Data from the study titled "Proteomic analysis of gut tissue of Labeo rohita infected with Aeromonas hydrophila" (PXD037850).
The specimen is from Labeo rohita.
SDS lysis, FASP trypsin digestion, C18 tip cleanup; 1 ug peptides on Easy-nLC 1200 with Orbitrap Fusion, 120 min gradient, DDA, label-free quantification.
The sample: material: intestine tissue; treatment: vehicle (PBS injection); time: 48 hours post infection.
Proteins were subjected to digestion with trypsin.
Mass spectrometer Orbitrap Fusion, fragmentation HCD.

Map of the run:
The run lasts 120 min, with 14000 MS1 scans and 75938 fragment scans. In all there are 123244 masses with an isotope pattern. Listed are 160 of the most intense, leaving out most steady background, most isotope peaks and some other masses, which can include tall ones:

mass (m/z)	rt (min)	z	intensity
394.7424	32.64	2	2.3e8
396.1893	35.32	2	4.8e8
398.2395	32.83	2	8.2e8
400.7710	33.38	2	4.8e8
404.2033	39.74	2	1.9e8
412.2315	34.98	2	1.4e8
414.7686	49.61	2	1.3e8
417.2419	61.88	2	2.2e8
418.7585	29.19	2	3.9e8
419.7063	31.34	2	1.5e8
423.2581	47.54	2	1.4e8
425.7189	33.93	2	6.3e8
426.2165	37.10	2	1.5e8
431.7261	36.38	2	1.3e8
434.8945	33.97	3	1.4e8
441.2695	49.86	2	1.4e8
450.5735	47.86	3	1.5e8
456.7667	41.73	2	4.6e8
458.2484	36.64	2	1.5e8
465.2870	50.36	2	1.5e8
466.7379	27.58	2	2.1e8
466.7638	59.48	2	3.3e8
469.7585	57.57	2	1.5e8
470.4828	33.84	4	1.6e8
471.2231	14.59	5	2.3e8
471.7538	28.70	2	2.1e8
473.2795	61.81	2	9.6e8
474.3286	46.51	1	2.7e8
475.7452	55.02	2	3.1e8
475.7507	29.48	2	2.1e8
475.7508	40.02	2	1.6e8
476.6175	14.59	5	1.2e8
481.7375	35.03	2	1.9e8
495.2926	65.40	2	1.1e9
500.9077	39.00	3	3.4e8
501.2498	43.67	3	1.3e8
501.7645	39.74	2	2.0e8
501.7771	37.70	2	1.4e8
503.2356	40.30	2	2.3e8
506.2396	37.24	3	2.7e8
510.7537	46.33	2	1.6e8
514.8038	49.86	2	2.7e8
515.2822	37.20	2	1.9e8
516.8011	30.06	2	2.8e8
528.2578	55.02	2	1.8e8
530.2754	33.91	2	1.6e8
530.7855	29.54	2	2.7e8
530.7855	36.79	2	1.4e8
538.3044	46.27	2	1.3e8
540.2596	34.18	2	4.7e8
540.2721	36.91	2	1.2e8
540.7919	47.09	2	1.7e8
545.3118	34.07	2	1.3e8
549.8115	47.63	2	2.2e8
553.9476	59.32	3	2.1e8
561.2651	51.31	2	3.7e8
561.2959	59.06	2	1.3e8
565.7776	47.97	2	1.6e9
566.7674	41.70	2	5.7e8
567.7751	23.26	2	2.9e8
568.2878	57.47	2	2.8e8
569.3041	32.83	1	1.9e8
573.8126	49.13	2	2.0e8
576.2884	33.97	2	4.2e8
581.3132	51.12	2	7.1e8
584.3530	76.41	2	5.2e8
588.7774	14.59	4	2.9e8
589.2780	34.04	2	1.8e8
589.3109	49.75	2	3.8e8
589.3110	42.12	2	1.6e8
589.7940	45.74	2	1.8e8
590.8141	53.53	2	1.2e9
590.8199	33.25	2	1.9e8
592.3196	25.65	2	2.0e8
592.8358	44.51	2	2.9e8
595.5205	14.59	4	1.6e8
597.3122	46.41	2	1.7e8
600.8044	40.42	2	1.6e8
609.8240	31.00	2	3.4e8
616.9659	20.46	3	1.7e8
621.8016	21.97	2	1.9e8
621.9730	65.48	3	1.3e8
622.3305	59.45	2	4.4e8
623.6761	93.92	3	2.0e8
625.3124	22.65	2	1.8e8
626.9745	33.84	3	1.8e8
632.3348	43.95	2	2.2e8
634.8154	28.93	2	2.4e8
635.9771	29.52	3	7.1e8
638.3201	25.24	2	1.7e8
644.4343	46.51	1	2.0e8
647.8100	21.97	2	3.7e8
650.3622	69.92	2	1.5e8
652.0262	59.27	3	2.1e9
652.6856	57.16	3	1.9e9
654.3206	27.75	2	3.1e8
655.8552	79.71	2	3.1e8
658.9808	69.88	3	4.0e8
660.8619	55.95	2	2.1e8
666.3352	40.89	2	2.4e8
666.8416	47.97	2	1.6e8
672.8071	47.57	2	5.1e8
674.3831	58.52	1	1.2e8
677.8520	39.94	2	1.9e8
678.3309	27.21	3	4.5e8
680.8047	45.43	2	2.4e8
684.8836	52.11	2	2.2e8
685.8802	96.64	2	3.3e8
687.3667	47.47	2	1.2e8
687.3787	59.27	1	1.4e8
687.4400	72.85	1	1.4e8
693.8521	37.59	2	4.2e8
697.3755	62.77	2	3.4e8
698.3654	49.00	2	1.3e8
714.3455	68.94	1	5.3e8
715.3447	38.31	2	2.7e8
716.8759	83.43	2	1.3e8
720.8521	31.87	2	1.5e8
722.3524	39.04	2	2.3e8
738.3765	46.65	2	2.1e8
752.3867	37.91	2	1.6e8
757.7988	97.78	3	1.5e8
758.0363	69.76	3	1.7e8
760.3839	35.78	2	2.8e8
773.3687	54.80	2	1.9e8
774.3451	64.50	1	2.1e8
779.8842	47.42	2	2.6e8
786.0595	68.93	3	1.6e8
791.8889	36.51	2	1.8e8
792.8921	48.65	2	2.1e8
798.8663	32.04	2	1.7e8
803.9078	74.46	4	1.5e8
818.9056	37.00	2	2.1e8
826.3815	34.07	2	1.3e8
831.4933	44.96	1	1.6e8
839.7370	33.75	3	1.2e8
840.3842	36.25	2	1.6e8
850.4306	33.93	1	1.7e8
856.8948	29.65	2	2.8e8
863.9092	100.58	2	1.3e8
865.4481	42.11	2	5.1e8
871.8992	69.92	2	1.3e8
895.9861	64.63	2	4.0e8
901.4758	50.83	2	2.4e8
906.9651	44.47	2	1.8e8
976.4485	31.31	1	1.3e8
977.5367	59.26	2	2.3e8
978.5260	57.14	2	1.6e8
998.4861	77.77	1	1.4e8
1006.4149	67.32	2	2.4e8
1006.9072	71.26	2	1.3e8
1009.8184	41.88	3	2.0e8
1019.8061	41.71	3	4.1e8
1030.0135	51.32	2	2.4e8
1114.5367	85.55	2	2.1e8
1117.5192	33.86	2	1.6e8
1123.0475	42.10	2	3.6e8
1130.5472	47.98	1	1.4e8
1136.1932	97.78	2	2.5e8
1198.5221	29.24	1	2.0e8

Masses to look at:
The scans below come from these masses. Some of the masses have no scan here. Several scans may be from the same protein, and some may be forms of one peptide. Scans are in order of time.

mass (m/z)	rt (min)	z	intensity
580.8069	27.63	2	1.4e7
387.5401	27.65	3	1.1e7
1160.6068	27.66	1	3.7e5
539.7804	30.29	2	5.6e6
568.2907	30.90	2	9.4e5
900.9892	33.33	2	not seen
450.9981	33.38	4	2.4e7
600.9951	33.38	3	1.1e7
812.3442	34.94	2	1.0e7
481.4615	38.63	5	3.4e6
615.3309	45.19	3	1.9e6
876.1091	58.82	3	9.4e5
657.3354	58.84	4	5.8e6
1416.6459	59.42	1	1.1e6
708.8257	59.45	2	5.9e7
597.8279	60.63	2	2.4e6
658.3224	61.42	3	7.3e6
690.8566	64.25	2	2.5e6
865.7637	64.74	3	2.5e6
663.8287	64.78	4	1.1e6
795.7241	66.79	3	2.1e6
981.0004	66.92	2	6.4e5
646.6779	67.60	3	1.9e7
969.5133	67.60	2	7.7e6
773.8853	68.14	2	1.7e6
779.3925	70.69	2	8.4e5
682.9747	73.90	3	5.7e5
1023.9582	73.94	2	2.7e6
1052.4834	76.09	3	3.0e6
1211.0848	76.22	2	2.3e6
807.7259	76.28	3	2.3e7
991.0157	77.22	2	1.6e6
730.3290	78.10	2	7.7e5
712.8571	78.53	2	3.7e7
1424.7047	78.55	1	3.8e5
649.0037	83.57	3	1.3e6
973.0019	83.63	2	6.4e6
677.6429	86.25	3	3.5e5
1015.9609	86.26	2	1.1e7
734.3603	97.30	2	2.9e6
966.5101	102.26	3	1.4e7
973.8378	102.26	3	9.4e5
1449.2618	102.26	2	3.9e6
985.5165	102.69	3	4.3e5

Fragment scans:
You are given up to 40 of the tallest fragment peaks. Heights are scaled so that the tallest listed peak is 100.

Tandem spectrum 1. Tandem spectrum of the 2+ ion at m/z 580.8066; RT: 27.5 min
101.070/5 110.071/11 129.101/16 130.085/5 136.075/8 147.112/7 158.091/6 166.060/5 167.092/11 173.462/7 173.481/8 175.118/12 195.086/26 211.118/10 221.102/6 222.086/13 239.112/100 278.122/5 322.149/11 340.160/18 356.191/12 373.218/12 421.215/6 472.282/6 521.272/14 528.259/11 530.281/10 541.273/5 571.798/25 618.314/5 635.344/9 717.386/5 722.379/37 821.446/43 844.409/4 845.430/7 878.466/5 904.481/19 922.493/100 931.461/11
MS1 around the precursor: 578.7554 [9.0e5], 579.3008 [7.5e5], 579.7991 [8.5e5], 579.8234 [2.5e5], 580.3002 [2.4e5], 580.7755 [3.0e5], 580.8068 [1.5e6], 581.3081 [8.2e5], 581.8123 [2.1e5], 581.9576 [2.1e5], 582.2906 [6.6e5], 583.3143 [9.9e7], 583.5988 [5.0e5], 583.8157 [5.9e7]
Candidate peptides:
  THTVSYVPTR, probability 99%
What each peak is: b2 (239.112); y8 (922.493); y7 (821.446); y6 (722.379); p-18(2+) (571.798); y8-18 (904.481); b3 (340.160); y9-18(2+) (521.272); y3 (373.218); y3-17 (356.191); y1 (175.118); imm H (110.071); b3-18 (322.149); a2 (211.118); y9(2+) (530.281); y5 (635.344); imm Y (136.075); y1-17 (158.091); b4-18 (421.215); b2-18 (221.102); y4 (472.282)

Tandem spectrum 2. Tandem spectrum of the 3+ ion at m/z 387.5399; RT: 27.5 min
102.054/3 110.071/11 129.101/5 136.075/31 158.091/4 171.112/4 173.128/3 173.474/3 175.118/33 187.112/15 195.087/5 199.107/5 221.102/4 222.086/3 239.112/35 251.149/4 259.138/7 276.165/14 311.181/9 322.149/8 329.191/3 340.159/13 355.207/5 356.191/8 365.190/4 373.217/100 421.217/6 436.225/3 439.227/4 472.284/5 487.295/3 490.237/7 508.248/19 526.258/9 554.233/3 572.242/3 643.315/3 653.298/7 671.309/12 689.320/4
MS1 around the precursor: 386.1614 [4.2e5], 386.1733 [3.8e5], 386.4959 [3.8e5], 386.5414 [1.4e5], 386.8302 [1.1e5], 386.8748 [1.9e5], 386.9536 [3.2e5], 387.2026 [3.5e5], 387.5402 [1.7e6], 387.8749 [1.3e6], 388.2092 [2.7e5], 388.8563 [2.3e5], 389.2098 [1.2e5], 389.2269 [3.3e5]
The same neutral mass as scan 1, in a different charge state and at about the same time. The peaks in common include scan 1's b2, b3, y1, y3 and y4.
Candidate peptides:
  THTVSYVPTR, probability 99%
What each peak is: y3 (373.217); b2 (239.112); y1 (175.118); imm Y (136.075); b5-18 (508.248); y3(2+) (187.112); y2 (276.165); b3 (340.159); b6-18 (671.309); imm H (110.071); b5 (526.258); y3-17 (356.191); b3-18 (322.149); y2-17 (259.138); b4-18 (421.217); y4 (472.284); y3-18 (355.207); internal PT (199.107); y1-17 (158.091); b4 (439.227); internal PT-28 (171.112); b6 (689.320); b2-18 (221.102)

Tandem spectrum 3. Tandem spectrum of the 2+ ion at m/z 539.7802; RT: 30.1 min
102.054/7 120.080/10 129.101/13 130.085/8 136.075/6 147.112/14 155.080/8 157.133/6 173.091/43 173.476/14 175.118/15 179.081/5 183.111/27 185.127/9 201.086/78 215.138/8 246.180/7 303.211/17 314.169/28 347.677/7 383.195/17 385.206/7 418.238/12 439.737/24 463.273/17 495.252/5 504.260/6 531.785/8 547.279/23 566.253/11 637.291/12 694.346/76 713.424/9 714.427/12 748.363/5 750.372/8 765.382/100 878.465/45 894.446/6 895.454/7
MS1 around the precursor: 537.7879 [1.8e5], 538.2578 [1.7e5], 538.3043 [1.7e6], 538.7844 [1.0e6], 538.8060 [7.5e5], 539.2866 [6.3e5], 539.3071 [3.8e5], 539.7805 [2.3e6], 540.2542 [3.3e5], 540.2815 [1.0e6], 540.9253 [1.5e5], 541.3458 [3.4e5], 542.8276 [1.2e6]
Candidate peptides:
  AEIAFEDRK, probability 99%
What each peak is: y6 (765.382); b2 (201.086); y5 (694.346); y7 (878.465); a2 (173.091); b3 (314.169); y7(2+) (439.737); y4 (547.279); y2 (303.211); y6(2+) (383.195); y1 (147.112); y1-18 (129.101); y3 (418.238); imm F (120.080); internal IA (185.127); y1-17 (130.085); imm E (102.054); y5(2+) (347.677); b4 (385.206); internal IA-28 (157.133); y8(2+) (504.260); y8-18(2+) (495.252); y6-17 (748.363)

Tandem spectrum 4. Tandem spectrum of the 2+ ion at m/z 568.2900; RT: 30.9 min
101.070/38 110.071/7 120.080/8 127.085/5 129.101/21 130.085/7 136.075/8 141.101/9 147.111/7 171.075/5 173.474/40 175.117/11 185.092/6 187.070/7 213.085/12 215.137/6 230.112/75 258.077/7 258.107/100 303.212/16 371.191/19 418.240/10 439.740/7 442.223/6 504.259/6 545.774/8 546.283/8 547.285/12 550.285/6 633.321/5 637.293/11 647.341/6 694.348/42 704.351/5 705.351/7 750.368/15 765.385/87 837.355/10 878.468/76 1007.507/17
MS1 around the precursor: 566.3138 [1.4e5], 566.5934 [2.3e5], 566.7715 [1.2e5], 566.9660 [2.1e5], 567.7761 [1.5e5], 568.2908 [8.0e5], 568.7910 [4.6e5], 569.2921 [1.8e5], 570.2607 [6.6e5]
Compared with scan 3, this peptide measures about 57.02 Da heavier. Shared peaks include scan 3's y2, y3, y4, y5, y6, y7, y7(2+) and y8(2+). Moved by the same mass: that scan's b2 to 258.107, b3 to 371.191, b4 to 442.223.
Candidate peptides:
  [Carbamidomethyl]-AEIAFEDRK, probability 85%
What each peak is: b2 (258.107); y6 (765.385); y7 (878.468); a2 (230.112); y5 (694.348); a1 (101.070); y1-18 (129.101); b3 (371.191); y8 (1007.507); y2 (303.212); y4 (547.285); y3 (418.240); imm F (120.080); y1-17 (130.085); y7(2+) (439.740); y1 (147.111); b4 (442.223); y8(2+) (504.259)

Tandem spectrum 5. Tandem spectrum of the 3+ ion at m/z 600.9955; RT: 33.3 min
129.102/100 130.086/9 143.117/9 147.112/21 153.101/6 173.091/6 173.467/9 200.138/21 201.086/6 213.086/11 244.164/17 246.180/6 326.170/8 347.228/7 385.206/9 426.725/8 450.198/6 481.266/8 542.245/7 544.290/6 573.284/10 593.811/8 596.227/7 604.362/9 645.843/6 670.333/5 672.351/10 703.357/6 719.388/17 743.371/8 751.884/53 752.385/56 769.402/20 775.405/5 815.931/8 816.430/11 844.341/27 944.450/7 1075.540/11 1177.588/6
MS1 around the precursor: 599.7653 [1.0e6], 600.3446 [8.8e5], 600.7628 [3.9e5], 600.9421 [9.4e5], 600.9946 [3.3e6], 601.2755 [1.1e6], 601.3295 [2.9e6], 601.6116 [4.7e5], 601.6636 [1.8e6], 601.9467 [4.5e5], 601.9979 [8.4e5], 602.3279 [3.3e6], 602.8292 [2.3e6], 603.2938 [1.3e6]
Candidate peptides:
  VAKPDITDNKDGTVTVK, probability 99%
What each peak is: y1-18 (129.102); y14(2+) iso1 (752.385); y14(2+) (751.884); y1 (147.112); y7 (719.388); y15(2+) iso1 (816.430); y6 (604.362); y1-17 (130.086); a2 (143.117); y15(2+) (815.931); internal PDI (326.170); y14-17(2+) (743.371); y9(2+) (481.266); y3 (347.228); internal PDITD (542.245); y2 (246.180); y11 (1177.588); b2-18 (153.101); y15(3+) (544.290); y13(2+) (703.357); y12(2+) (645.843)

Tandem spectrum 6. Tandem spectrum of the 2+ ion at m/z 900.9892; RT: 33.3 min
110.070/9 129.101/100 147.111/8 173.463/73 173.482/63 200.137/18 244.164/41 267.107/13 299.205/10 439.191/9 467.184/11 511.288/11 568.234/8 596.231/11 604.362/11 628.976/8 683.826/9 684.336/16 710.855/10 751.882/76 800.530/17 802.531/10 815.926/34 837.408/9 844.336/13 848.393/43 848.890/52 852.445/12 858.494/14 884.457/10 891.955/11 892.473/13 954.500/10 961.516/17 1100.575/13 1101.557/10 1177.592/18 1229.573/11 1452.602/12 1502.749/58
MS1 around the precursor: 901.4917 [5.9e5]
Same neutral mass as scan 5, in a different charge state and at about the same time. The peaks in common include that scan's y1, y6, y11, y14(2+) and y15(2+).
Candidate peptides:
  VAKPDITDNKDGTVTVK, probability 99%
What each peak is: y1-18 (129.101); y14(2+) (751.882); y14 (1502.749); y15(2+) (815.926); y11 (1177.592); y9 (961.516); p-17(2+) (892.473); y6 (604.362); b5 (511.288); b3 (299.205); y1 (147.111)

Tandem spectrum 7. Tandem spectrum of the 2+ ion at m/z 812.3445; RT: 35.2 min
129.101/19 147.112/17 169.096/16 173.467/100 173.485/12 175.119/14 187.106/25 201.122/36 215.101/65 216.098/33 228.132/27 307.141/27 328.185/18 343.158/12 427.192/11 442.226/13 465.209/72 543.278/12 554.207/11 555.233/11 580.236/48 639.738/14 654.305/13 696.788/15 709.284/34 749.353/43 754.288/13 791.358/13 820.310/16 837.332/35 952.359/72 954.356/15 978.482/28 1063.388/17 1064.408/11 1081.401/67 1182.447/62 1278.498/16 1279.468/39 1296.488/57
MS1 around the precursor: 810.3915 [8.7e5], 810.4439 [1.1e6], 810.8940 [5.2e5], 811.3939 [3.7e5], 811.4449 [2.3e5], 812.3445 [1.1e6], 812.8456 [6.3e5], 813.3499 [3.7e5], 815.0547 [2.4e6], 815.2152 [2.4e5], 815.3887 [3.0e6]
Candidate peptides:
  VDINTEDQEDGTC[Carbamidomethyl]K, probability 99%
What each peak is: y4 (465.209); y8 (952.359); y9 (1081.401); b2 (215.101); y10 (1182.447); y11 (1296.488); y5 (580.236); y11-17 (1279.468); y7 (837.332); y6 (709.284); internal NT (216.098); y2 (307.141); internal IN (228.132); a2 (187.106); y1-18 (129.101); b3 (328.185); y9-18 (1063.388); y1 (147.112); y7-17 (820.310); y11-18(2+) (639.738); b4 (442.226); y13-17(2+) (754.288); b6-18 (654.305); b5 (543.278); internal DIN (343.158)

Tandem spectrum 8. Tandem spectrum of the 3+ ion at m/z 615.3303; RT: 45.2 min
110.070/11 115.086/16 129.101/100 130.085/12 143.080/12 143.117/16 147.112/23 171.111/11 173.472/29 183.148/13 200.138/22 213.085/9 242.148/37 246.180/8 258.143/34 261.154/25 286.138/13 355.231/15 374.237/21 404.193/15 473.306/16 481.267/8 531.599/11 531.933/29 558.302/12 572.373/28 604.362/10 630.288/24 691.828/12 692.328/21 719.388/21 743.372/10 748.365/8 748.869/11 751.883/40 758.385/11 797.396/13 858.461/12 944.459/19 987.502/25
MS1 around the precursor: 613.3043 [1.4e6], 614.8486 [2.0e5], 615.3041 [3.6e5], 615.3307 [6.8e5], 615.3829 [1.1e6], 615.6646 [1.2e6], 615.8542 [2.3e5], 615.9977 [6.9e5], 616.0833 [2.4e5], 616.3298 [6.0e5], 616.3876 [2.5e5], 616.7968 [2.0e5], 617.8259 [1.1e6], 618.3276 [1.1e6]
Candidate peptides:
  [Carbamyl]-VAKPDITDNKDGTVTVK, probability 35%
What each peak is: y1-18 (129.101); y14(2+) (751.883); internal GTV (258.143); y1 (147.112); y7 (719.388); a1 (115.086); b1 (143.080); y1-17 (130.085); y14-17(2+) (743.372); y6 (604.362); y9(2+) (481.267); y2 (246.180)

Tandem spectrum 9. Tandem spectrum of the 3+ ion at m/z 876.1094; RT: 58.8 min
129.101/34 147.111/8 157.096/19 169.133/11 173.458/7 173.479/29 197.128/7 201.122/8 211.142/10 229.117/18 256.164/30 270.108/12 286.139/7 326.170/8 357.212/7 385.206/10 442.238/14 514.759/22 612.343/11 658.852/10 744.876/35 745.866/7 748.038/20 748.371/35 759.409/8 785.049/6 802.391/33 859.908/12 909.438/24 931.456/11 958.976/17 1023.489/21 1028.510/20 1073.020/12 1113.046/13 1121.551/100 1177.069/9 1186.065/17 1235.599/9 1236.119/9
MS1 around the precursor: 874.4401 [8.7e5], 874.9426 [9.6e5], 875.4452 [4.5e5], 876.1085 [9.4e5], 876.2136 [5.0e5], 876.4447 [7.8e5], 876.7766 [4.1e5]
Candidate peptides:
  GVVEPVEVVDN[Deamidated]GDRTHTVSYVPTR, probability 90%
What each peak is: y20(2+) (1121.551); y13(2+) (744.876); a2 (129.101); y14(2+) (802.391); b3 (256.164); y16(2+) (909.438); y18(2+) (1023.489); b2 (157.096); internal VE (229.117); y17(2+) (958.976); y21(2+) (1186.065); y20-17(2+) (1113.046); y15(2+) (859.908); y19(2+) (1073.020); internal PV-28 (169.133); y11(2+) (658.852); b4 (385.206); y22(2+) (1235.599); y21-18(2+) (1177.069); internal VEP (326.170); internal TV (201.122); internal PV (197.128); a4 (357.212)

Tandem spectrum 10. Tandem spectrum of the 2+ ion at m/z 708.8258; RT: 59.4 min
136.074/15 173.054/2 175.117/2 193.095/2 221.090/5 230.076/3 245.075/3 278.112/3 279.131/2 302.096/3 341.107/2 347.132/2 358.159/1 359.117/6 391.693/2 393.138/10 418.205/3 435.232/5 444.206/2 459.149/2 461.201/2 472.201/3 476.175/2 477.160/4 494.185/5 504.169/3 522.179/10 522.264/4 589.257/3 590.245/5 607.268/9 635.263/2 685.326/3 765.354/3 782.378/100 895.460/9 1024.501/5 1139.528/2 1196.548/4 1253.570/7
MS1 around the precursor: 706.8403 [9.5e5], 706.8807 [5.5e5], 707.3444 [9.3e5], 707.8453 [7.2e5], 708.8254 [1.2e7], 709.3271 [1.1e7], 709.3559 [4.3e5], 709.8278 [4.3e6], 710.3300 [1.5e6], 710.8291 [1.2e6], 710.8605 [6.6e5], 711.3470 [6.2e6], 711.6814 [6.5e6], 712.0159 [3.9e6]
Candidate peptides:
  YGGDEIPYSPYR, probability 99%
What each peak is: y6 (782.378); imm Y (136.074); b5 (522.179); b4 (393.138); y7 (895.460); a6 (607.268); y11 (1253.570); internal GGDE (359.117); y3 (435.232); a5 (494.185); b2 (221.090); y8 (1024.501); y10 (1196.548); y4 (522.264); b5-18 (504.169); y3-17 (418.205); y5 (685.326); internal GDE (302.096); internal GGD (230.076); y6-17 (765.354); internal DE (245.075); b3 (278.112); b6 (635.263); y6(2+) (391.693); y1 (175.117); y9 (1139.528); a2 (193.095); internal GD (173.054); internal DEI (358.159)

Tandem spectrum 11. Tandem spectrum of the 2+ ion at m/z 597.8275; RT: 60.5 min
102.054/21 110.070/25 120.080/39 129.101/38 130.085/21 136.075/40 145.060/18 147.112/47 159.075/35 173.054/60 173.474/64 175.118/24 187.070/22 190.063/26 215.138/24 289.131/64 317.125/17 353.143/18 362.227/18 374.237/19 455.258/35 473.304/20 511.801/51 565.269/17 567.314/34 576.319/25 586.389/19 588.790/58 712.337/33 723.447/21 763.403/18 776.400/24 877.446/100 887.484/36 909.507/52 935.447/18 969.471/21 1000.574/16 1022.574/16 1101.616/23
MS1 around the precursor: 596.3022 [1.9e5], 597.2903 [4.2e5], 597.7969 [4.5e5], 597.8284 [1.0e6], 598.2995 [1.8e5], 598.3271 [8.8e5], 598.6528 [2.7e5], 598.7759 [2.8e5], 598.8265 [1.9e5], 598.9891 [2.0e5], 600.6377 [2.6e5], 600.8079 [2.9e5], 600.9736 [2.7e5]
Candidate peptides:
  [Carbamyl]-EIGEHLVNIK, probability 90%
What each peak is: b1 (173.054); y8 (909.507); y9(2+) (511.801); y1 (147.112); y1-18 (129.101); y8(2+) (455.258); imm H (110.070); y1-17 (130.085); imm E (102.054); y6 (723.447); y4 (473.304); y3 (374.237); y5 (586.389); a1 (145.060); b8 (935.447); y6(2+) (362.227)

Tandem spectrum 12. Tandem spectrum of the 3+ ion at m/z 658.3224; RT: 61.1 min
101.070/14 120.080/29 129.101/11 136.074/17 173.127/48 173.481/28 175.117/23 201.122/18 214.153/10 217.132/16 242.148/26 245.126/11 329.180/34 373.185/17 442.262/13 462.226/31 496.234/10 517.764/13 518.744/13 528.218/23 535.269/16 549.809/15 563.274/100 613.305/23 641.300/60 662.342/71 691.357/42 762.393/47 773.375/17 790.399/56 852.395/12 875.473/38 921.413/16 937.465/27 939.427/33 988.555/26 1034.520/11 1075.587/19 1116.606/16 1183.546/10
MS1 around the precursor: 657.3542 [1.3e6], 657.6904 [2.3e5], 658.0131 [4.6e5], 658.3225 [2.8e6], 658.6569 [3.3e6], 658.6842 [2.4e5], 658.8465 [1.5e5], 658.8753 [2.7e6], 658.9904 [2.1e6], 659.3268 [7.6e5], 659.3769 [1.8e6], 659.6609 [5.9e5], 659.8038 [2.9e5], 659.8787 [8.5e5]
Candidate peptides:
  FGGEHIPNSPFQVTATDR, probability 99%
What each peak is: y5 (563.274); y6 (662.342); b6 (641.300); y7 (790.399); b9 (939.427); y4 (462.226); imm F (120.080); y8 (937.465); a6 (613.305); y1 (175.117); b5 (528.218); y3-18 (373.185); y7-17 (773.375); internal PF-28 (217.132); b9-18 (921.413); imm Q (101.070); y9(2+) (517.764); b10(2+) (518.744); b8 (852.395); internal PF (245.126); y9 (1034.520); b11 (1183.546)
Likely co-fragmented peptide: TVQLLAGVADTTK (2+, m/z 658.88): b2 (201.122); b3 (329.180); b4 (442.262); y5 (535.269); y7 (691.357); y8 (762.393); y9 (875.473); y10 (988.555)

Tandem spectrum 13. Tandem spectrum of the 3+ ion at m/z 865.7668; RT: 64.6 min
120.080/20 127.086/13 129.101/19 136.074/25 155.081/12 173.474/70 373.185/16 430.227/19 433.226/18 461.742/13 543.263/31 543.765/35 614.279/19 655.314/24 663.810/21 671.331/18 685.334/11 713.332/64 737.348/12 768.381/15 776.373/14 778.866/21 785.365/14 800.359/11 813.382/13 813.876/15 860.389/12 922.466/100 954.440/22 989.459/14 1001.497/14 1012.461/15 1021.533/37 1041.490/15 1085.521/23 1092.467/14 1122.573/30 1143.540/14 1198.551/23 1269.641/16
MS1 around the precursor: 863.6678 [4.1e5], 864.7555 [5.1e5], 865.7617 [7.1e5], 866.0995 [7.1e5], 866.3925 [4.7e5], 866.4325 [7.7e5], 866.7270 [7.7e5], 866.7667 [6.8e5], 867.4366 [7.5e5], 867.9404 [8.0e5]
Candidate peptides:
  YQGQHVPGSPFQFTVGPLGEGGAHK, probability 90%
What each peak is: y10 (922.466); b6 (713.332); y11 (1021.533); y12 (1122.573); imm Y (136.074); y7 (655.314); b11 (1198.551); b9 (954.440); b14-18(2+) (778.866); b12(2+) (663.810); imm F (120.080); b5 (614.279); y1-18 (129.101); y9(2+) (433.226); internal PFQ (373.185); y13 (1269.641); y8 (768.381); y10(2+) (461.742); internal PG-28 (127.086); b13(2+) (737.348); internal PG (155.081); a6 (685.334)

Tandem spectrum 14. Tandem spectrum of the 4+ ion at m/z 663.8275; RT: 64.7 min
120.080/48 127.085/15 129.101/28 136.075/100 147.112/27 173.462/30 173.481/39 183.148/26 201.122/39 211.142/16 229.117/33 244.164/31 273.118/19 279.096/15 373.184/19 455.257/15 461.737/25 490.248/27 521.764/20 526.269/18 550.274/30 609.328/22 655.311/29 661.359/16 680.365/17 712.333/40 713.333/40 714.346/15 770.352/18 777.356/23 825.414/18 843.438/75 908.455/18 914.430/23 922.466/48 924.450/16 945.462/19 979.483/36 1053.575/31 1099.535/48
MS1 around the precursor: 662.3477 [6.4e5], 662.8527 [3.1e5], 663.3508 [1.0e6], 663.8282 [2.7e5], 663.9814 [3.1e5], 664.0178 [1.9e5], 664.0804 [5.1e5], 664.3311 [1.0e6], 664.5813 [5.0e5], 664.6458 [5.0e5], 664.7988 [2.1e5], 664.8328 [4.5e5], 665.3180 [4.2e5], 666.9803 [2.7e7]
Candidate peptides:
  YQGQHVPGSPFQFTVGPLGEGGAH[Carbamidomethyl]K, probability 35%
What each peak is: imm Y (136.075); imm F (120.080); y9 (922.466); b6 (713.333); y7 (712.333); internal TV (201.122); y10 (979.483); y6 (655.311); y1-18 (129.101); y1 (147.112); y10(2+) (490.248); internal PL-28 (183.148); y9(2+) (461.737); b17(2+) (914.430); internal PFQ (373.184); y5 (526.269); y8 (825.414); internal PL (211.142)

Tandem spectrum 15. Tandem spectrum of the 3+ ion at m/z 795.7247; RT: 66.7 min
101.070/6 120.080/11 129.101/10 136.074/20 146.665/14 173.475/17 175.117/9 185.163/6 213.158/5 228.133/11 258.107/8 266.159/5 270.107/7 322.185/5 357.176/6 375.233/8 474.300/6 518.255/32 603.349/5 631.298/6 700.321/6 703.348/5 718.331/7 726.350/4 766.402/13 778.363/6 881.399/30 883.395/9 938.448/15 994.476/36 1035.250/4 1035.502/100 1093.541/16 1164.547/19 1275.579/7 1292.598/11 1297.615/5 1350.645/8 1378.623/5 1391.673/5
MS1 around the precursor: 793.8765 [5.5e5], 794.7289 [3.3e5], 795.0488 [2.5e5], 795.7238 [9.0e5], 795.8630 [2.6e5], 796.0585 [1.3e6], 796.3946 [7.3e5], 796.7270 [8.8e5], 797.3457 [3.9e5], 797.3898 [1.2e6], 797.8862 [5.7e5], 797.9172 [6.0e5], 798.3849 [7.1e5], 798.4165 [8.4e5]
Candidate peptides:
  KDGSSGVSYIVQEPGDYEVSIR, probability 99%
What each peak is: y9 (1035.502); b10 (994.476); y9(2+) (518.255); b9 (881.399); imm Y (136.074); y10 (1164.547); b11 (1093.541); y8 (938.448); y6 (766.402); y11 (1292.598); internal VQ (228.133); b17-17(2+) (883.395); y1 (175.117); b6-17(2+) (258.107); b13 (1350.645); y3 (375.233); y11-17 (1275.579); internal PGD (270.107); b8 (718.331); internal IV-28 (185.163); b7 (631.298); imm Q (101.070); y4 (474.300); internal VQE (357.176); b8-18 (700.321); y12 (1391.673); internal IV (213.158); y5 (603.349)

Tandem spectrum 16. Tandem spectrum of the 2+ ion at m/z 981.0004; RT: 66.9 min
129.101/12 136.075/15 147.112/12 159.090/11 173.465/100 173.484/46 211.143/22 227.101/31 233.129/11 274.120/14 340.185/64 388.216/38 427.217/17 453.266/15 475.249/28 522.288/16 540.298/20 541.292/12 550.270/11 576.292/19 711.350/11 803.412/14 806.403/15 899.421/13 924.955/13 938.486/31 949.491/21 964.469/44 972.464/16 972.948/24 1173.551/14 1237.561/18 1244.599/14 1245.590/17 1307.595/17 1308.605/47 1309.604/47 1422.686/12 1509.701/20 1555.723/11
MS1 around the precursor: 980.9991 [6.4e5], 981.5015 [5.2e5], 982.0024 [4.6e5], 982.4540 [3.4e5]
Candidate peptides:
  IPEISIADM[Oxidation]TAQVTSPSGK, probability 99%
What each peak is: b3 (340.185); y13 iso1 (1309.604); y13 (1308.605); y4 (388.216); y5 (475.249); b2 (211.143); b5 (540.298); y6 (576.292); y12 (1237.561); internal PEIS (427.217); p-17(2+) (972.464); b5-18 (522.288); b4 (453.266); y13-64 (1244.599); y8 (803.412); y1 (147.112); y1-18 (129.101); y14(2+) (711.350)

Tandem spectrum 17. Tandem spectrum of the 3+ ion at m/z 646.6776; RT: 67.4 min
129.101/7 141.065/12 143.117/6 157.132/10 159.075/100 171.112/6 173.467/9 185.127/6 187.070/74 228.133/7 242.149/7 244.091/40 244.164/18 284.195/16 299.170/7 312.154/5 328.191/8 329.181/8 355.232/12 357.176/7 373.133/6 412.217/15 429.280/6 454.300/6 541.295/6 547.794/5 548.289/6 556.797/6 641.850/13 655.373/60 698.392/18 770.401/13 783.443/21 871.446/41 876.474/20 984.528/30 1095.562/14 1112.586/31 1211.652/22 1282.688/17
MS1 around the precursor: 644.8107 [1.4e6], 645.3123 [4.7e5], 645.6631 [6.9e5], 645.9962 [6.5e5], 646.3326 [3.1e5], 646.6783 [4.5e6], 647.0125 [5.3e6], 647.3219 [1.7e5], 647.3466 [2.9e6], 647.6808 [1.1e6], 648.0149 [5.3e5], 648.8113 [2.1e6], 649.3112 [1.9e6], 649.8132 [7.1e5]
Candidate peptides:
  DAGEGLLAVQITDPEGKPK, probability 99%
What each peak is: a2 (159.075); b2 (187.070); y6 (655.373); y8 (871.446); b3 (244.091); y10 (1112.586); y9 (984.528); y11 (1211.652); y15(2+) (783.443); y17(2+) (876.474); y2 (244.164); y13(2+) (698.392); y12 (1282.688); internal GLL (284.195); internal PEGK (412.217); y10-17 (1095.562); y7 (770.401); y12(2+) (641.850); y3-17 (355.232); internal LA-28 (157.132); y6(2+) (328.191); internal AVQ (299.170); internal GEGL (357.176); y1-18 (129.101); internal VQ (228.133); internal QI (242.149); internal LA (185.127); y4 (429.280); y5-17 (541.295); internal GL-28 (143.117); y10(2+) (556.797); y10-17(2+) (548.289); b4 (373.133); internal GL (171.112); y10-18(2+) (547.794)

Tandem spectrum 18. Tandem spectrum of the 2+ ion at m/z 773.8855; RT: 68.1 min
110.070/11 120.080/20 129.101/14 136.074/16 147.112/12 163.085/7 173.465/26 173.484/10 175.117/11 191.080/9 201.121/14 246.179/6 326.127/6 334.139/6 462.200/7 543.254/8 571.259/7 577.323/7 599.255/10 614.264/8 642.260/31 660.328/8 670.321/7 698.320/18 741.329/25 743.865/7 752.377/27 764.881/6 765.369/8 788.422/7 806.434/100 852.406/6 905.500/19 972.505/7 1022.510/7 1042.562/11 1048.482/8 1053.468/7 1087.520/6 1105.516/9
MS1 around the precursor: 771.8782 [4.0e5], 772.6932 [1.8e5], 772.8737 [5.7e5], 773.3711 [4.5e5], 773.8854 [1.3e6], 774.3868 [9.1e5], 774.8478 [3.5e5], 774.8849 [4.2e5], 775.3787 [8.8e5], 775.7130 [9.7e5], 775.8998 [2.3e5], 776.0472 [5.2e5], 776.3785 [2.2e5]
Candidate peptides:
  [Carbamyl]-FADQHVPGSAFTVK, probability 80%
What each peak is: y8 (806.434); b5 (642.260); b6 (741.329); imm F (120.080); y9 (905.500); internal TV (201.121); y1-18 (129.101); y1 (147.112); y10 (1042.562); imm H (110.070); b1 (191.080); a5 (614.264); p-17(2+) (765.369); a1 (163.085); b10 (1053.468); y8-18 (788.422); y2 (246.179); p-18(2+) (764.881)

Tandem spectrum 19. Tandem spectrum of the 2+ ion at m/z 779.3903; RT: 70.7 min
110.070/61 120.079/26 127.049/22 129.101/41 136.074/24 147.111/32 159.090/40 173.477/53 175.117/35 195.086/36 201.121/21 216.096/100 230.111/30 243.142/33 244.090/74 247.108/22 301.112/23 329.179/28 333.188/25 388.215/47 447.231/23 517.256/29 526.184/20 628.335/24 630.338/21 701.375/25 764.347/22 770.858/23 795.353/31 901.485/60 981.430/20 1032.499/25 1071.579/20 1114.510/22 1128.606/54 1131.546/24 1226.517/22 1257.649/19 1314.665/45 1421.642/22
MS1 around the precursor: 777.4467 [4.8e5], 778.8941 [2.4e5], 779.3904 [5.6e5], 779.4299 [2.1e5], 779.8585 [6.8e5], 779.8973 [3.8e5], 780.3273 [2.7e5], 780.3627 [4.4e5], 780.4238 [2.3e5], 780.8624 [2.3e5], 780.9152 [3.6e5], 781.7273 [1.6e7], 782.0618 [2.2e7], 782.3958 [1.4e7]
Candidate peptides:
  [Carbamidomethyl]-DAGEGGLSLAIEGPSK, probability 35%
  D[Carbamidomethyl]AGEGGLSLAIEGPSK, probability 25%
The fragments leave the site open.
What each peak is (best match): a2 (216.096); b2 (244.090); y9 (901.485); y12 (1128.606); y4 (388.215); y14 (1314.665); y1-18 (129.101); y1 (147.111); y5 (517.256); y7 (701.375); b3 (301.112); p-17(2+) (770.858); internal LS (201.121); y6 (630.338); y11 (1071.579); b6-18 (526.184); y13 (1257.649)

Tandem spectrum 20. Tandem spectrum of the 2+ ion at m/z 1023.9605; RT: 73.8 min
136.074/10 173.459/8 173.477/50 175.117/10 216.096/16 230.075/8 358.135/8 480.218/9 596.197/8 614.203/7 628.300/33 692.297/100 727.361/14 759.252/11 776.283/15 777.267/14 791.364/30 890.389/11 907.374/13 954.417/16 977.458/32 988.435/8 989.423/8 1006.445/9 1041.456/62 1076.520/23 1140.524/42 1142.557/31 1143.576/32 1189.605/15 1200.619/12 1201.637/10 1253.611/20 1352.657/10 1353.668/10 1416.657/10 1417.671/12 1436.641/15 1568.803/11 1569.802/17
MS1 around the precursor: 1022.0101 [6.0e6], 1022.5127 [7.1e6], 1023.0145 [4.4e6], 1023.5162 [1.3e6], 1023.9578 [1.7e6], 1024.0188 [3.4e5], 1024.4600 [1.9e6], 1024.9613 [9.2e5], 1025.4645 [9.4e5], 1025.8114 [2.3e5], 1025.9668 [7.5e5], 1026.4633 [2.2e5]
Candidate peptides:
  DNQDGTYLVSYVPDM[Oxidation]TGR, probability 99%
What each peak is: y6 (692.297); y9 (1041.456); y10 (1140.524); y6-64 (628.300); y9-64 (977.458); y7 (791.364); y10-64 (1076.520); y11 (1253.611); y8 (954.417); b7-18 (776.283); y11-64 (1189.605); b7-17 (777.267); b8 (907.374); y12 iso1 (1417.671); imm Y (136.074); y1 (175.117); y12 (1416.657); y4 (480.218); b9 (1006.445); b3 (358.135); b9-17 (989.423); b9-18 (988.435); b2 (230.075); b6-17 (614.203)

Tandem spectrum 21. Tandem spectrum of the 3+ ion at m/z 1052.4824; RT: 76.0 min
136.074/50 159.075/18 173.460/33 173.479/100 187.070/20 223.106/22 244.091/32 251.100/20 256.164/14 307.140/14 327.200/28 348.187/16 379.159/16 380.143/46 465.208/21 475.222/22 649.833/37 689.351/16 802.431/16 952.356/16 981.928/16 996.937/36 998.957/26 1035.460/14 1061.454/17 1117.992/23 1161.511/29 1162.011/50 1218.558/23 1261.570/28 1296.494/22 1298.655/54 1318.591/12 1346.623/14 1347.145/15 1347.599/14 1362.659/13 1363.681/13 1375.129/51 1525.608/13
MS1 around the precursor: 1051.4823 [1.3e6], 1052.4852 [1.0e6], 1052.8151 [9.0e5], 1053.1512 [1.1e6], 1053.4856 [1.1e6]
Relative to scan 7, this peptide measures about 1531.75 Da heavier. The peaks in common include that scan's y2, y4, y8 and y11.
Candidate peptides:
  DAGYGGLSLSIEGPSKVDINTEDQEDGTC[Carbamidomethyl]K, probability 90%
What each peak is: y26(2+) (1375.129); y21(2+) iso1 (1162.011); imm Y (136.074); y18(2+) (996.937); b3 (244.091); y21(2+) (1161.511); y23(2+) (1261.570); y20(2+) (1117.992); y11 (1296.494); y4 (465.208); b2 (187.070); a2 (159.075); y19(2+) (1061.454); y8 (952.356); y25(2+) (1346.623); y2 (307.140)

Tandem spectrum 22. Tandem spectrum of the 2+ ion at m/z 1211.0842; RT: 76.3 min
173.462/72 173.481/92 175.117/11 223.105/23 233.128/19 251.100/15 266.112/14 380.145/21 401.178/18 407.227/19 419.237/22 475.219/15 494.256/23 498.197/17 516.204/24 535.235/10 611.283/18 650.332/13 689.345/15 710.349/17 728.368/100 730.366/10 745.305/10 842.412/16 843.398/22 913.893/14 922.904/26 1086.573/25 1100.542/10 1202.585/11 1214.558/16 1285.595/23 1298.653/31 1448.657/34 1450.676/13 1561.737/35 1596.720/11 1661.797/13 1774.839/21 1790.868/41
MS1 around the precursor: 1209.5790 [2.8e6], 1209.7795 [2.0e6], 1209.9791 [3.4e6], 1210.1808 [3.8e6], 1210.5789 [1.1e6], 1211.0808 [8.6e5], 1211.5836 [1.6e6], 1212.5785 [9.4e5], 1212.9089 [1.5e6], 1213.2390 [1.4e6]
Candidate peptides:
  EGPYSINVLYADEEIPHSPYK, probability 90%
What each peak is: y6 (728.368); y13 (1561.737); y12 (1448.657); b5-18 (516.204); y4 (494.256); y11 (1285.595); internal YS-28 (223.105); y15 (1774.839); y3 (407.227); y6-18 (710.349); y10 (1214.558); internal YS (251.100); b3-18 (266.112)

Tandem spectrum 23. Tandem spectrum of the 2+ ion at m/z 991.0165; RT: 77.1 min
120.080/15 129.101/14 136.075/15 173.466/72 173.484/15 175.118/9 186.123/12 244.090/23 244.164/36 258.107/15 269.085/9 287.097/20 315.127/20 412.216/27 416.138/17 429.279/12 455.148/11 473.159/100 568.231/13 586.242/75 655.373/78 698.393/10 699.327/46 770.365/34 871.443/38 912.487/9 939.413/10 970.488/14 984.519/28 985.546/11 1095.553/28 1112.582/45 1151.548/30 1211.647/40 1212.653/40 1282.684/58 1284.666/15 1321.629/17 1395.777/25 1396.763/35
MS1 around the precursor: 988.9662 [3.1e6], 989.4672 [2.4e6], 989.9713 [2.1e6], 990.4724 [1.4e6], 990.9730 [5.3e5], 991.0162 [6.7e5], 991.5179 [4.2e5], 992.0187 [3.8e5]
Compared with scan 17, the neutral mass is about 43.01 Da heavier. Shared peaks include scan 17's y2, y4, y6, y8, y10, y11, y12 and y13(2+). Moved by the same mass: that scan's b3 to 287.097, b4 to 416.138.
Candidate peptides:
  [Carbamyl]-DAGEGLLAVQITDPEGKPK, probability 75%
What each peak is: b5 (473.159); y6 (655.373); b6 (586.242); y12 (1282.684); b7 (699.327); y10 (1112.582); y11 iso1 (1212.653); y11 (1211.647); y8 (871.443); y2 (244.164); b8 (770.365); y10-17 (1095.553); internal PEGK (412.216); y13 (1395.777); internal GEG (244.090); internal AGEG (315.127); b3 (287.097); b4 (416.138); internal AGE (258.107); y1-18 (129.101); b6-18 (568.231); internal GK (186.123); y4 (429.279); b5-18 (455.148); y13(2+) (698.393); b3-18 (269.085)

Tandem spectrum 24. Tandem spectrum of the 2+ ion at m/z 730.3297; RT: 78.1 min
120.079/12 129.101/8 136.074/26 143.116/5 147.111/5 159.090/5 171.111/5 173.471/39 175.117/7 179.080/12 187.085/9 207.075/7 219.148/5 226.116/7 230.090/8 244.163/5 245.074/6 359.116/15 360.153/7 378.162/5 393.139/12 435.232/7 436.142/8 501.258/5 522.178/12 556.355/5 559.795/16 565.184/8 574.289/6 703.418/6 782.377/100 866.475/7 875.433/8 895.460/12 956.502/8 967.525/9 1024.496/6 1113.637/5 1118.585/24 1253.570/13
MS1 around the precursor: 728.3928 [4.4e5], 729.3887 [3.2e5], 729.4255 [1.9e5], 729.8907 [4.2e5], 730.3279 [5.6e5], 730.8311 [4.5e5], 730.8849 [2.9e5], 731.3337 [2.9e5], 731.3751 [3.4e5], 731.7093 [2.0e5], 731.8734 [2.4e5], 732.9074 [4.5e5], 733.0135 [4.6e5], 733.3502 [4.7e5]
Against scan 10, this peptide measures about 43.01 Da heavier. Shared peaks include scan 10's y1, y3, y6, y7, y8 and y11. Moved by the same mass: scan 10's b4 to 436.142, b5 to 565.184.
Candidate peptides:
  [Carbamyl]-YGGDEIPYSPYR, probability 90%
What each peak is: y6 (782.377); imm Y (136.074); internal GGDE (359.116); y11 (1253.570); y7 (895.460); a1 (179.080); b4 (436.142); b5 (565.184); y1 (175.117); y3 (435.232); b1 (207.075); internal DE (245.074); y8 (1024.496)

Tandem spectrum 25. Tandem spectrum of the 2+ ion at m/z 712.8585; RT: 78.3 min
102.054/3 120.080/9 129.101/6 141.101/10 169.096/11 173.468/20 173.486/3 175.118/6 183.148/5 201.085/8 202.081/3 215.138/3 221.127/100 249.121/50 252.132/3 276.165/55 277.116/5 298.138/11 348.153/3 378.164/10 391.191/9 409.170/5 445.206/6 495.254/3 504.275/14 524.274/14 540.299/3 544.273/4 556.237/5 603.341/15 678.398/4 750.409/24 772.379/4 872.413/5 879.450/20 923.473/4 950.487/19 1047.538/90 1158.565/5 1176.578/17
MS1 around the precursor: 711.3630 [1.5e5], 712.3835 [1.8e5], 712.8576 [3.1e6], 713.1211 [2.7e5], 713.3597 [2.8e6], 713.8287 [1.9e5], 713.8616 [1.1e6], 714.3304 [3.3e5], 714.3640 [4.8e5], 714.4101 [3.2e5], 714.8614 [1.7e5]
Candidate peptides:
  TFEPAEFVIDTR, probability 99%
What each peak is: a2 (221.127); y9 (1047.538); y2 (276.165); b2 (249.121); y6 (750.409); y7 (879.450); y8 (950.487); y10 (1176.578); y5 (603.341); y9(2+) (524.274); y4 (504.275); internal EPA (298.138); internal PA (169.096); internal PA-28 (141.101); b3 (378.164); y3 (391.191); imm F (120.080); internal AE (201.085); internal FEPA (445.206); y1 (175.118); internal FE (277.116); y10-18 (1158.565); internal PAEFV (544.273); imm E (102.054); internal AEF (348.153)

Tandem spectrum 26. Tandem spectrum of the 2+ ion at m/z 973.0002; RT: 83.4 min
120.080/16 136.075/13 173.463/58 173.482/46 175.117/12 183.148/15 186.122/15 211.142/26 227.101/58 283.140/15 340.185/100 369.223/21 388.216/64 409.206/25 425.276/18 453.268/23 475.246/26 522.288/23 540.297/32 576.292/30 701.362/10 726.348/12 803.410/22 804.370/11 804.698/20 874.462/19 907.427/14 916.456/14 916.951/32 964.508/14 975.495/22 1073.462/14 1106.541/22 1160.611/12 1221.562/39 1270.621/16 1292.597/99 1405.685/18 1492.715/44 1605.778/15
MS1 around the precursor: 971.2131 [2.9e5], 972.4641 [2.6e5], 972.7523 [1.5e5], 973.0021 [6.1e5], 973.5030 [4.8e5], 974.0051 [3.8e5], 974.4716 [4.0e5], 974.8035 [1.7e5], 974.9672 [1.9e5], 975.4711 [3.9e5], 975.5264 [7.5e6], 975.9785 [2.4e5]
Compared with scan 16, this peptide measures about 16.00 Da lighter. Recurring here: that scan's b2, b3, b4, b5, y4, y5, y6 and y8. Shifted by that mass: that scan's y12 to 1221.562, y13 to 1292.597.
Candidate peptides:
  IPEISIADMTAQVTSPSGK, probability 99%
What each peak is: b3 (340.185); y13 (1292.597); y4 (388.216); internal PE (227.101); y15 (1492.715); y12 (1221.562); b5 (540.297); y6 (576.292); b2 (211.142); y5 (475.246); b4 (453.268); b5-18 (522.288); y8 (803.410); y10 (975.495); y11 (1106.541); y9 (874.462); y14 (1405.685); b12 (1270.621); y16 (1605.778); y2-18 (186.122); a2 (183.148); y18(2+) (916.456)

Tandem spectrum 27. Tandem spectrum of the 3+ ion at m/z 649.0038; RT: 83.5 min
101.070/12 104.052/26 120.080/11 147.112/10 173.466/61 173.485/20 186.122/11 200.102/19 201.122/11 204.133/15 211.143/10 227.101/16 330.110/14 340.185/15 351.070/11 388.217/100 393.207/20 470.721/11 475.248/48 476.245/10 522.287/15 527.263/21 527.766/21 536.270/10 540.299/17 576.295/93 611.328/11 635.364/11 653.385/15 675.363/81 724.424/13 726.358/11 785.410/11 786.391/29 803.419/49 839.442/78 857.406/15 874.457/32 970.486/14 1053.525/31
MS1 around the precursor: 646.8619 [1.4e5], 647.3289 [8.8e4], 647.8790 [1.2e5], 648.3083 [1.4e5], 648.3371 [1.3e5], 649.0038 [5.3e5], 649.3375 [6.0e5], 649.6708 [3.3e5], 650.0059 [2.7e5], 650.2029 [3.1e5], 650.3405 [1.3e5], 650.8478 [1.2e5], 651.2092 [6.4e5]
Same neutral mass as scan 26, at another charge and at about the same time. The peaks in common include that scan's b2, b3, b5, y4, y5, y6, y8 and y9.
Candidate peptides:
  IPEISIADMTAQVTSPSGK, probability 98%
What each peak is: y4 (388.217); y6 (576.295); y7 (675.363); b8 (839.442); y8 (803.419); y5 (475.248); y9 (874.457); b10-18 (1053.525); y8-17 (786.391); imm M (104.052); y8-18(2+) (393.207); internal AQ (200.102); b5 (540.299); internal PE (227.101); b3 (340.185); b6 (653.385); b5-18 (522.287); y2 (204.133); b9 (970.486); b7 (724.424); imm Q (101.070); y8-18 (785.410); internal IS (201.122); y2-18 (186.122); b2 (211.143); y1 (147.112)

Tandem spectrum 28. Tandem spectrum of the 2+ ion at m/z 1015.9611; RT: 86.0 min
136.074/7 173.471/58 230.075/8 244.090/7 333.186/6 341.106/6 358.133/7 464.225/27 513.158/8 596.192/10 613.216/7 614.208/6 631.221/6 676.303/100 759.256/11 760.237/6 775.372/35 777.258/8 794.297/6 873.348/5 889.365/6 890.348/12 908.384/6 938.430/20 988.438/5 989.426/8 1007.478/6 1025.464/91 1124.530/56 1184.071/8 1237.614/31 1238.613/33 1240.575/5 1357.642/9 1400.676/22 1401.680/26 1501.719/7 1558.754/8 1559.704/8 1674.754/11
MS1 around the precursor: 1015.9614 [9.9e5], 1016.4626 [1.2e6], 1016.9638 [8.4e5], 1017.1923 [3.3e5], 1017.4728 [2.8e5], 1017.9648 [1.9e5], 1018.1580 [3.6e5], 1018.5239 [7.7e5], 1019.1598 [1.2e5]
Compared with scan 20, this peptide measures about 16.00 Da lighter. The peaks in common include scan 20's b2 and b3. Moved by the same mass: that scan's y4 to 464.225, y6 to 676.303, y7 to 775.372, y8 to 938.430, y9 to 1025.464.
Candidate peptides:
  DNQDGTYLVSYVPDMTGR, probability 99%
What each peak is: y6 (676.303); y9 (1025.464); y10 (1124.530); y7 (775.372); y11 iso1 (1238.613); y11 (1237.614); y4 (464.225); y12 iso1 (1401.680); y12 (1400.676); y8 (938.430); b8-17 (890.348); b2 (230.075); b7-17 (777.258); y14 (1558.754); b5-17 (513.158); imm Y (136.074); b6-18 (613.216); internal QD (244.090); b3 (358.133); y13 (1501.719); b6-17 (614.208); b6 (631.221); b3-17 (341.106); b8-18 (889.365); b7 (794.297); y3 (333.186); b9-18 (988.438)

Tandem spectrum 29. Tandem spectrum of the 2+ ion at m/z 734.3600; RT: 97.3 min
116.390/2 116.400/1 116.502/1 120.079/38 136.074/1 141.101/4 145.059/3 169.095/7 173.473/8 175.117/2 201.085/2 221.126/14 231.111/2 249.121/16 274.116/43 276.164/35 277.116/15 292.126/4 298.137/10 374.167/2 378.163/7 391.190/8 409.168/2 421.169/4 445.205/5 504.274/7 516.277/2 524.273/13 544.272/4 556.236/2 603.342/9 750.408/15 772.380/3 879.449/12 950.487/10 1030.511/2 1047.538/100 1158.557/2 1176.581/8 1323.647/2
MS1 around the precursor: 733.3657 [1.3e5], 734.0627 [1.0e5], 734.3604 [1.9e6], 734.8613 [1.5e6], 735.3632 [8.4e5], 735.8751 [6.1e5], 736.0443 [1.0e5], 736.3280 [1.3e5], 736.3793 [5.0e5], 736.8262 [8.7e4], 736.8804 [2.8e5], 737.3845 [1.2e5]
Against scan 25, this peptide measures about 43.00 Da heavier. The peaks in common include that scan's y4, y5, y6, y7, y8, y9, y9(2+) and y10. Shifted by that mass: scan 25's b2 to 292.126, b3 to 421.169.
Candidate peptides:
  [Carbamyl]-TFEPAEFVIDTR, probability 90%
What each peak is: y9 (1047.538); b2-18 (274.116); imm F (120.079); y2 (276.164); internal FE-28 (249.121); internal FE (277.116); y6 (750.408); y9(2+) (524.273); y7 (879.449); internal EPA (298.137); y8 (950.487); y5 (603.342); y3 (391.190); y10 (1176.581); internal PA (169.095); y4 (504.274); internal FEPA (445.205); b2 (292.126); b3 (421.169); internal PA-28 (141.101); internal PAEFV (544.272); b1 (145.059); y1 (175.117); internal AE (201.085); y3-17 (374.167); y9-17 (1030.511); y11 (1323.647)

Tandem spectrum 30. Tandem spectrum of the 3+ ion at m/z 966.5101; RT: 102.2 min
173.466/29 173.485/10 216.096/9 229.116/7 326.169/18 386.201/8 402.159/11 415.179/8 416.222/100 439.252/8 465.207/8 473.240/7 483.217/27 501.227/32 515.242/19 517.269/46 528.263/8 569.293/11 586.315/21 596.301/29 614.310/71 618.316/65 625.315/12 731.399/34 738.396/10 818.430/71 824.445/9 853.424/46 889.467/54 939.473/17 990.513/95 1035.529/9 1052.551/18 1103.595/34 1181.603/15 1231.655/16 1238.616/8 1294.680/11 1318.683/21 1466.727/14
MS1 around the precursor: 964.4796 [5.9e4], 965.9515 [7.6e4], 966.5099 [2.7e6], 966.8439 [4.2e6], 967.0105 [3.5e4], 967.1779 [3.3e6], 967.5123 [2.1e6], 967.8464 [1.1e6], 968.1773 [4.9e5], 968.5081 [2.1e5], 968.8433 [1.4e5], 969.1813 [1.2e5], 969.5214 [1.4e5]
Candidate peptides:
  VGSAADIPLDIGELDLSQLTASLTTPSGR, probability 99%
What each peak is: y4 (416.222); y10 (990.513); b7 (614.310); y8 (818.430); y6 (618.316); y9 (889.467); y5 (517.269); y7 (731.399); y11 (1103.595); b6 (501.227); b7-18 (596.301); b6-18 (483.217); y13 (1318.683); a7 (586.315); internal DIP (326.169); b11 (1052.551); b10 (939.473); y12 (1231.655); b15 (1466.727); internal PLDIGE (625.315); internal SQ (216.096); b9 (824.445); b13 (1238.616); internal DIGE (415.179); b5 (386.201); internal DIPL (439.252); internal DI (229.116)

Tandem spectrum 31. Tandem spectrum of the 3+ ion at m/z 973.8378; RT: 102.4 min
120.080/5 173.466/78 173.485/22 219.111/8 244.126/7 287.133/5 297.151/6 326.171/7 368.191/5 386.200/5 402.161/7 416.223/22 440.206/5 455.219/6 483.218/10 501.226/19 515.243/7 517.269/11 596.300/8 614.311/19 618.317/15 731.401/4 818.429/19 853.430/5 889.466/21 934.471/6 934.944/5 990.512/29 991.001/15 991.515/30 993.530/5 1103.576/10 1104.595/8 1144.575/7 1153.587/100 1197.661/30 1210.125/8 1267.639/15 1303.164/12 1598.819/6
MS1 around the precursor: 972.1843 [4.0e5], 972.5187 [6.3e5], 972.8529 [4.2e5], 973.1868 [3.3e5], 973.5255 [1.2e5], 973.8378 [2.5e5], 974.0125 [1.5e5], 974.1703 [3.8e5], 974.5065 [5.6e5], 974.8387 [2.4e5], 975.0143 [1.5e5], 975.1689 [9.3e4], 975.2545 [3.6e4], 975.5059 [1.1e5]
Relative to scan 30, the neutral mass is about 21.98 Da heavier. Recurring here: scan 30's b7, y4, y5, y6, y7, y8, y9 and y10.
Candidate peptides:
  VGSAADIPLDIGELDLSQLTASLTTPSGR with a sodium ion in place of a proton (+21.982 Da) (unlocalised), probability 90%
What each peak is: y22(2+) (1153.587); y10 iso1 (991.515); y10 (990.512); y4 (416.223); y9 (889.466); b7 (614.311); y8 (818.429); b6 (501.226); y19(2+) (991.001); y6 (618.317); y24(2+) (1267.639); y25(2+) (1303.164); y5 (517.269); b6-18 (483.218); y23(2+) (1210.125); b7-18 (596.300); internal DIP (326.171); b3 (244.126); y22-18(2+) (1144.575); y18(2+) (934.471); b4-18 (297.151); b5-18 (368.191); internal GSAA (287.133); b5 (386.200); y7 (731.401)

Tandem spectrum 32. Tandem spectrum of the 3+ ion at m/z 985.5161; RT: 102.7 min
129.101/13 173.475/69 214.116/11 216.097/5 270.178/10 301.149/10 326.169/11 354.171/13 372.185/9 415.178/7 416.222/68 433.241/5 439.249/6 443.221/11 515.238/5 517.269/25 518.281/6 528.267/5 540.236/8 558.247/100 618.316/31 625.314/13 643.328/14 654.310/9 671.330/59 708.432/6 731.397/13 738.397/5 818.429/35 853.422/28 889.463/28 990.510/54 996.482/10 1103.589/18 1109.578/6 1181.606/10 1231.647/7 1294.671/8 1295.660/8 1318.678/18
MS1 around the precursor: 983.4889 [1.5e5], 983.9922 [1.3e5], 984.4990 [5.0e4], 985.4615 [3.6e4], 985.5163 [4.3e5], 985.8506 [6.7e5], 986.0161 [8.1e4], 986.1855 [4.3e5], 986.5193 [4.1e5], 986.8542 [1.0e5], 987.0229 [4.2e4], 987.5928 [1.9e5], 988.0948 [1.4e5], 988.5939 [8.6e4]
Against scan 30, the neutral mass is about 57.02 Da heavier. Recurring here: scan 30's y6, y7, y8, y9, y10, y11, y12 and y13. Moved by the same mass: scan 30's b5 to 443.221, b6 to 558.247, b7 to 671.330, b10 to 996.482, b11 to 1109.578.
Candidate peptides:
  [Carbamidomethyl]-VGSAADIPLDIGELDLSQLTASLTTPSGR, probability 75%
What each peak is: b6 (558.247); y4 (416.222); b7 (671.330); y10 (990.510); y8 (818.429); y6 (618.316); y9 (889.463); y5 (517.269); y11 (1103.589); y13 (1318.678); y7 (731.397); a1 (129.101); b4-18 (354.171); internal PLDIGE (625.314); b2 (214.116); internal DIP (326.169); b5 (443.221); b3 (301.149); b10 (996.482); b4 (372.185); b6-18 (540.236); y12 (1231.647); internal DIGE (415.178); internal DIPL (439.249); b11 (1109.578); internal SQ (216.097)

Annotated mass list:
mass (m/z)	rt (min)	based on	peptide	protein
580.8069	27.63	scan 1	THTVSYVPTR	Filamin-A-like isoform X2 (A0A498MUQ8)
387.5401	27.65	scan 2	THTVSYVPTR	Filamin-A-like isoform X2 (A0A498MUQ8)
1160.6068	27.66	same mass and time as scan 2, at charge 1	THTVSYVPTR	Filamin-A-like isoform X2 (A0A498MUQ8)
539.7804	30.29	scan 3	AEIAFEDRK	Filamin-A-like isoform X2 (A0A498MUQ8)
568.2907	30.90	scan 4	[Carbamidomethyl]-AEIAFEDRK	Filamin-A-like isoform X2 (A0A498MUQ8)
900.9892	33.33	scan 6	VAKPDITDNKDGTVTVK	Filamin-A-like isoform X2 (A0A498MUQ8)
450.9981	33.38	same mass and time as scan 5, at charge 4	VAKPDITDNKDGTVTVK	Filamin-A-like isoform X2 (A0A498MUQ8)
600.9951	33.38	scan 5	VAKPDITDNKDGTVTVK	Filamin-A-like isoform X2 (A0A498MUQ8)
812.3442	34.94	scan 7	VDINTEDQEDGTC[Carbamidomethyl]K	Filamin-A-like isoform X2 (A0A498MUQ8)
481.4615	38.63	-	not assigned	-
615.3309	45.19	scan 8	[Carbamyl]-VAKPDITDNKDGTVTVK (only a guess)	Filamin-A-like isoform X2 (A0A498MUQ8), if the peptide is right
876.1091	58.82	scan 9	GVVEPVEVVDN[Deamidated]GDRTHTVSYVPTR	Filamin-A-like isoform X2 (A0A498MUQ8)
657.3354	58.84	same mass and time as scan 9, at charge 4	GVVEPVEVVDN[Deamidated]GDRTHTVSYVPTR	Filamin-A-like isoform X2 (A0A498MUQ8)
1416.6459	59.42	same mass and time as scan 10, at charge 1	YGGDEIPYSPYR	Filamin-A-like isoform X2 (A0A498MUQ8)
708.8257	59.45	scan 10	YGGDEIPYSPYR	Filamin-A-like isoform X2 (A0A498MUQ8)
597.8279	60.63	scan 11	[Carbamyl]-EIGEHLVNIK	Filamin-A-like isoform X2 (A0A498MUQ8)
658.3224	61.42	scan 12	FGGEHIPNSPFQVTATDR	Filamin-A-like isoform X2 (A0A498MUQ8)
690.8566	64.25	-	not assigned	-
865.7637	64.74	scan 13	YQGQHVPGSPFQFTVGPLGEGGAHK	Filamin-A-like isoform X2 (A0A498MUQ8)
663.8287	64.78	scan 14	YQGQHVPGSPFQFTVGPLGEGGAH[Carbamidomethyl]K (only a guess)	Filamin-A-like isoform X2 (A0A498MUQ8), if the peptide is right
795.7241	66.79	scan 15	KDGSSGVSYIVQEPGDYEVSIR	Filamin-A-like isoform X2 (A0A498MUQ8)
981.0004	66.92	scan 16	IPEISIADM[Oxidation]TAQVTSPSGK	Filamin-A-like isoform X2 (A0A498MUQ8)
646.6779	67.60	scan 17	DAGEGLLAVQITDPEGKPK	Filamin-A-like isoform X2 (A0A498MUQ8)
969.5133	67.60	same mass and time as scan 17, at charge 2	DAGEGLLAVQITDPEGKPK	Filamin-A-like isoform X2 (A0A498MUQ8)
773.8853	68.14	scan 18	[Carbamyl]-FADQHVPGSAFTVK (uncertain)	Filamin-A-like isoform X2 (A0A498MUQ8), if the peptide is right
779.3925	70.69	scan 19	[Carbamidomethyl]-DAGEGGLSLAIEGPSK (only a guess)	Filamin-A-like isoform X2 (A0A498MUQ8), if the peptide is right
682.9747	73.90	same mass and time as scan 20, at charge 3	DNQDGTYLVSYVPDM[Oxidation]TGR	Filamin-A-like isoform X2 (A0A498MUQ8)
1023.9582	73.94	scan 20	DNQDGTYLVSYVPDM[Oxidation]TGR	Filamin-A-like isoform X2 (A0A498MUQ8)
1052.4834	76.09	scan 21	DAGYGGLSLSIEGPSKVDINTEDQEDGTC[Carbamidomethyl]K	Filamin-A-like isoform X2 (A0A498MUQ8)
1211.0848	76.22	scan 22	EGPYSINVLYADEEIPHSPYK	Filamin-A-like isoform X2 (A0A498MUQ8)
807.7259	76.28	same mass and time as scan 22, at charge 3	EGPYSINVLYADEEIPHSPYK	Filamin-A-like isoform X2 (A0A498MUQ8)
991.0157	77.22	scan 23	[Carbamyl]-DAGEGLLAVQITDPEGKPK (uncertain)	Filamin-A-like isoform X2 (A0A498MUQ8), if the peptide is right
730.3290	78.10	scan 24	[Carbamyl]-YGGDEIPYSPYR	Filamin-A-like isoform X2 (A0A498MUQ8)
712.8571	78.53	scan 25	TFEPAEFVIDTR	Filamin-A-like isoform X2 (A0A498MUQ8)
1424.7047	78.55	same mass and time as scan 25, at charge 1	TFEPAEFVIDTR	Filamin-A-like isoform X2 (A0A498MUQ8)
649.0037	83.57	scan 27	IPEISIADMTAQVTSPSGK	Filamin-A-like isoform X2 (A0A498MUQ8)
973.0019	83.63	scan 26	IPEISIADMTAQVTSPSGK	Filamin-A-like isoform X2 (A0A498MUQ8)
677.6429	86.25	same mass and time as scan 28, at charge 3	DNQDGTYLVSYVPDMTGR	Filamin-A-like isoform X2 (A0A498MUQ8)
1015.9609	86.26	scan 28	DNQDGTYLVSYVPDMTGR	Filamin-A-like isoform X2 (A0A498MUQ8)
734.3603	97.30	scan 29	[Carbamyl]-TFEPAEFVIDTR	Filamin-A-like isoform X2 (A0A498MUQ8)
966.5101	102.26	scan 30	VGSAADIPLDIGELDLSQLTASLTTPSGR	Filamin-A-like isoform X2 (A0A498MUQ8)
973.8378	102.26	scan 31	VGSAADIPLDIGELDLSQLTASLTTPSGR with a sodium ion in place of a proton (+21.982 Da); the site is not settled	Filamin-A-like isoform X2 (A0A498MUQ8)
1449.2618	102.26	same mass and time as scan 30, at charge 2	VGSAADIPLDIGELDLSQLTASLTTPSGR	Filamin-A-like isoform X2 (A0A498MUQ8)
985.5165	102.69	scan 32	[Carbamidomethyl]-VGSAADIPLDIGELDLSQLTASLTTPSGR (uncertain)	Filamin-A-like isoform X2 (A0A498MUQ8), if the peptide is right

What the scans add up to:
- Scans 1, 2, 3, 4, 5, 6, 7, 9, 10, 11, 12, 13, 15, 16, 17, 20, 21, 22, 24, 25, 26, 27, 28, 29, 30 and 31: 17 peptides of Filamin-A-like isoform X2 (ROHU_022969, A0A498MUQ8). These scans cover residues 1374-1418, 1456-1474, 1480-1497, 1504-1515, 1600-1617, 1656-1672, 1806-1834, 1856-1865, 1903-1944, 2007-2025, 2057-2081 and 2122-2151 of its 2487 residues. Scans 8, 14, 18, 19, 23 and 32 may belong here too.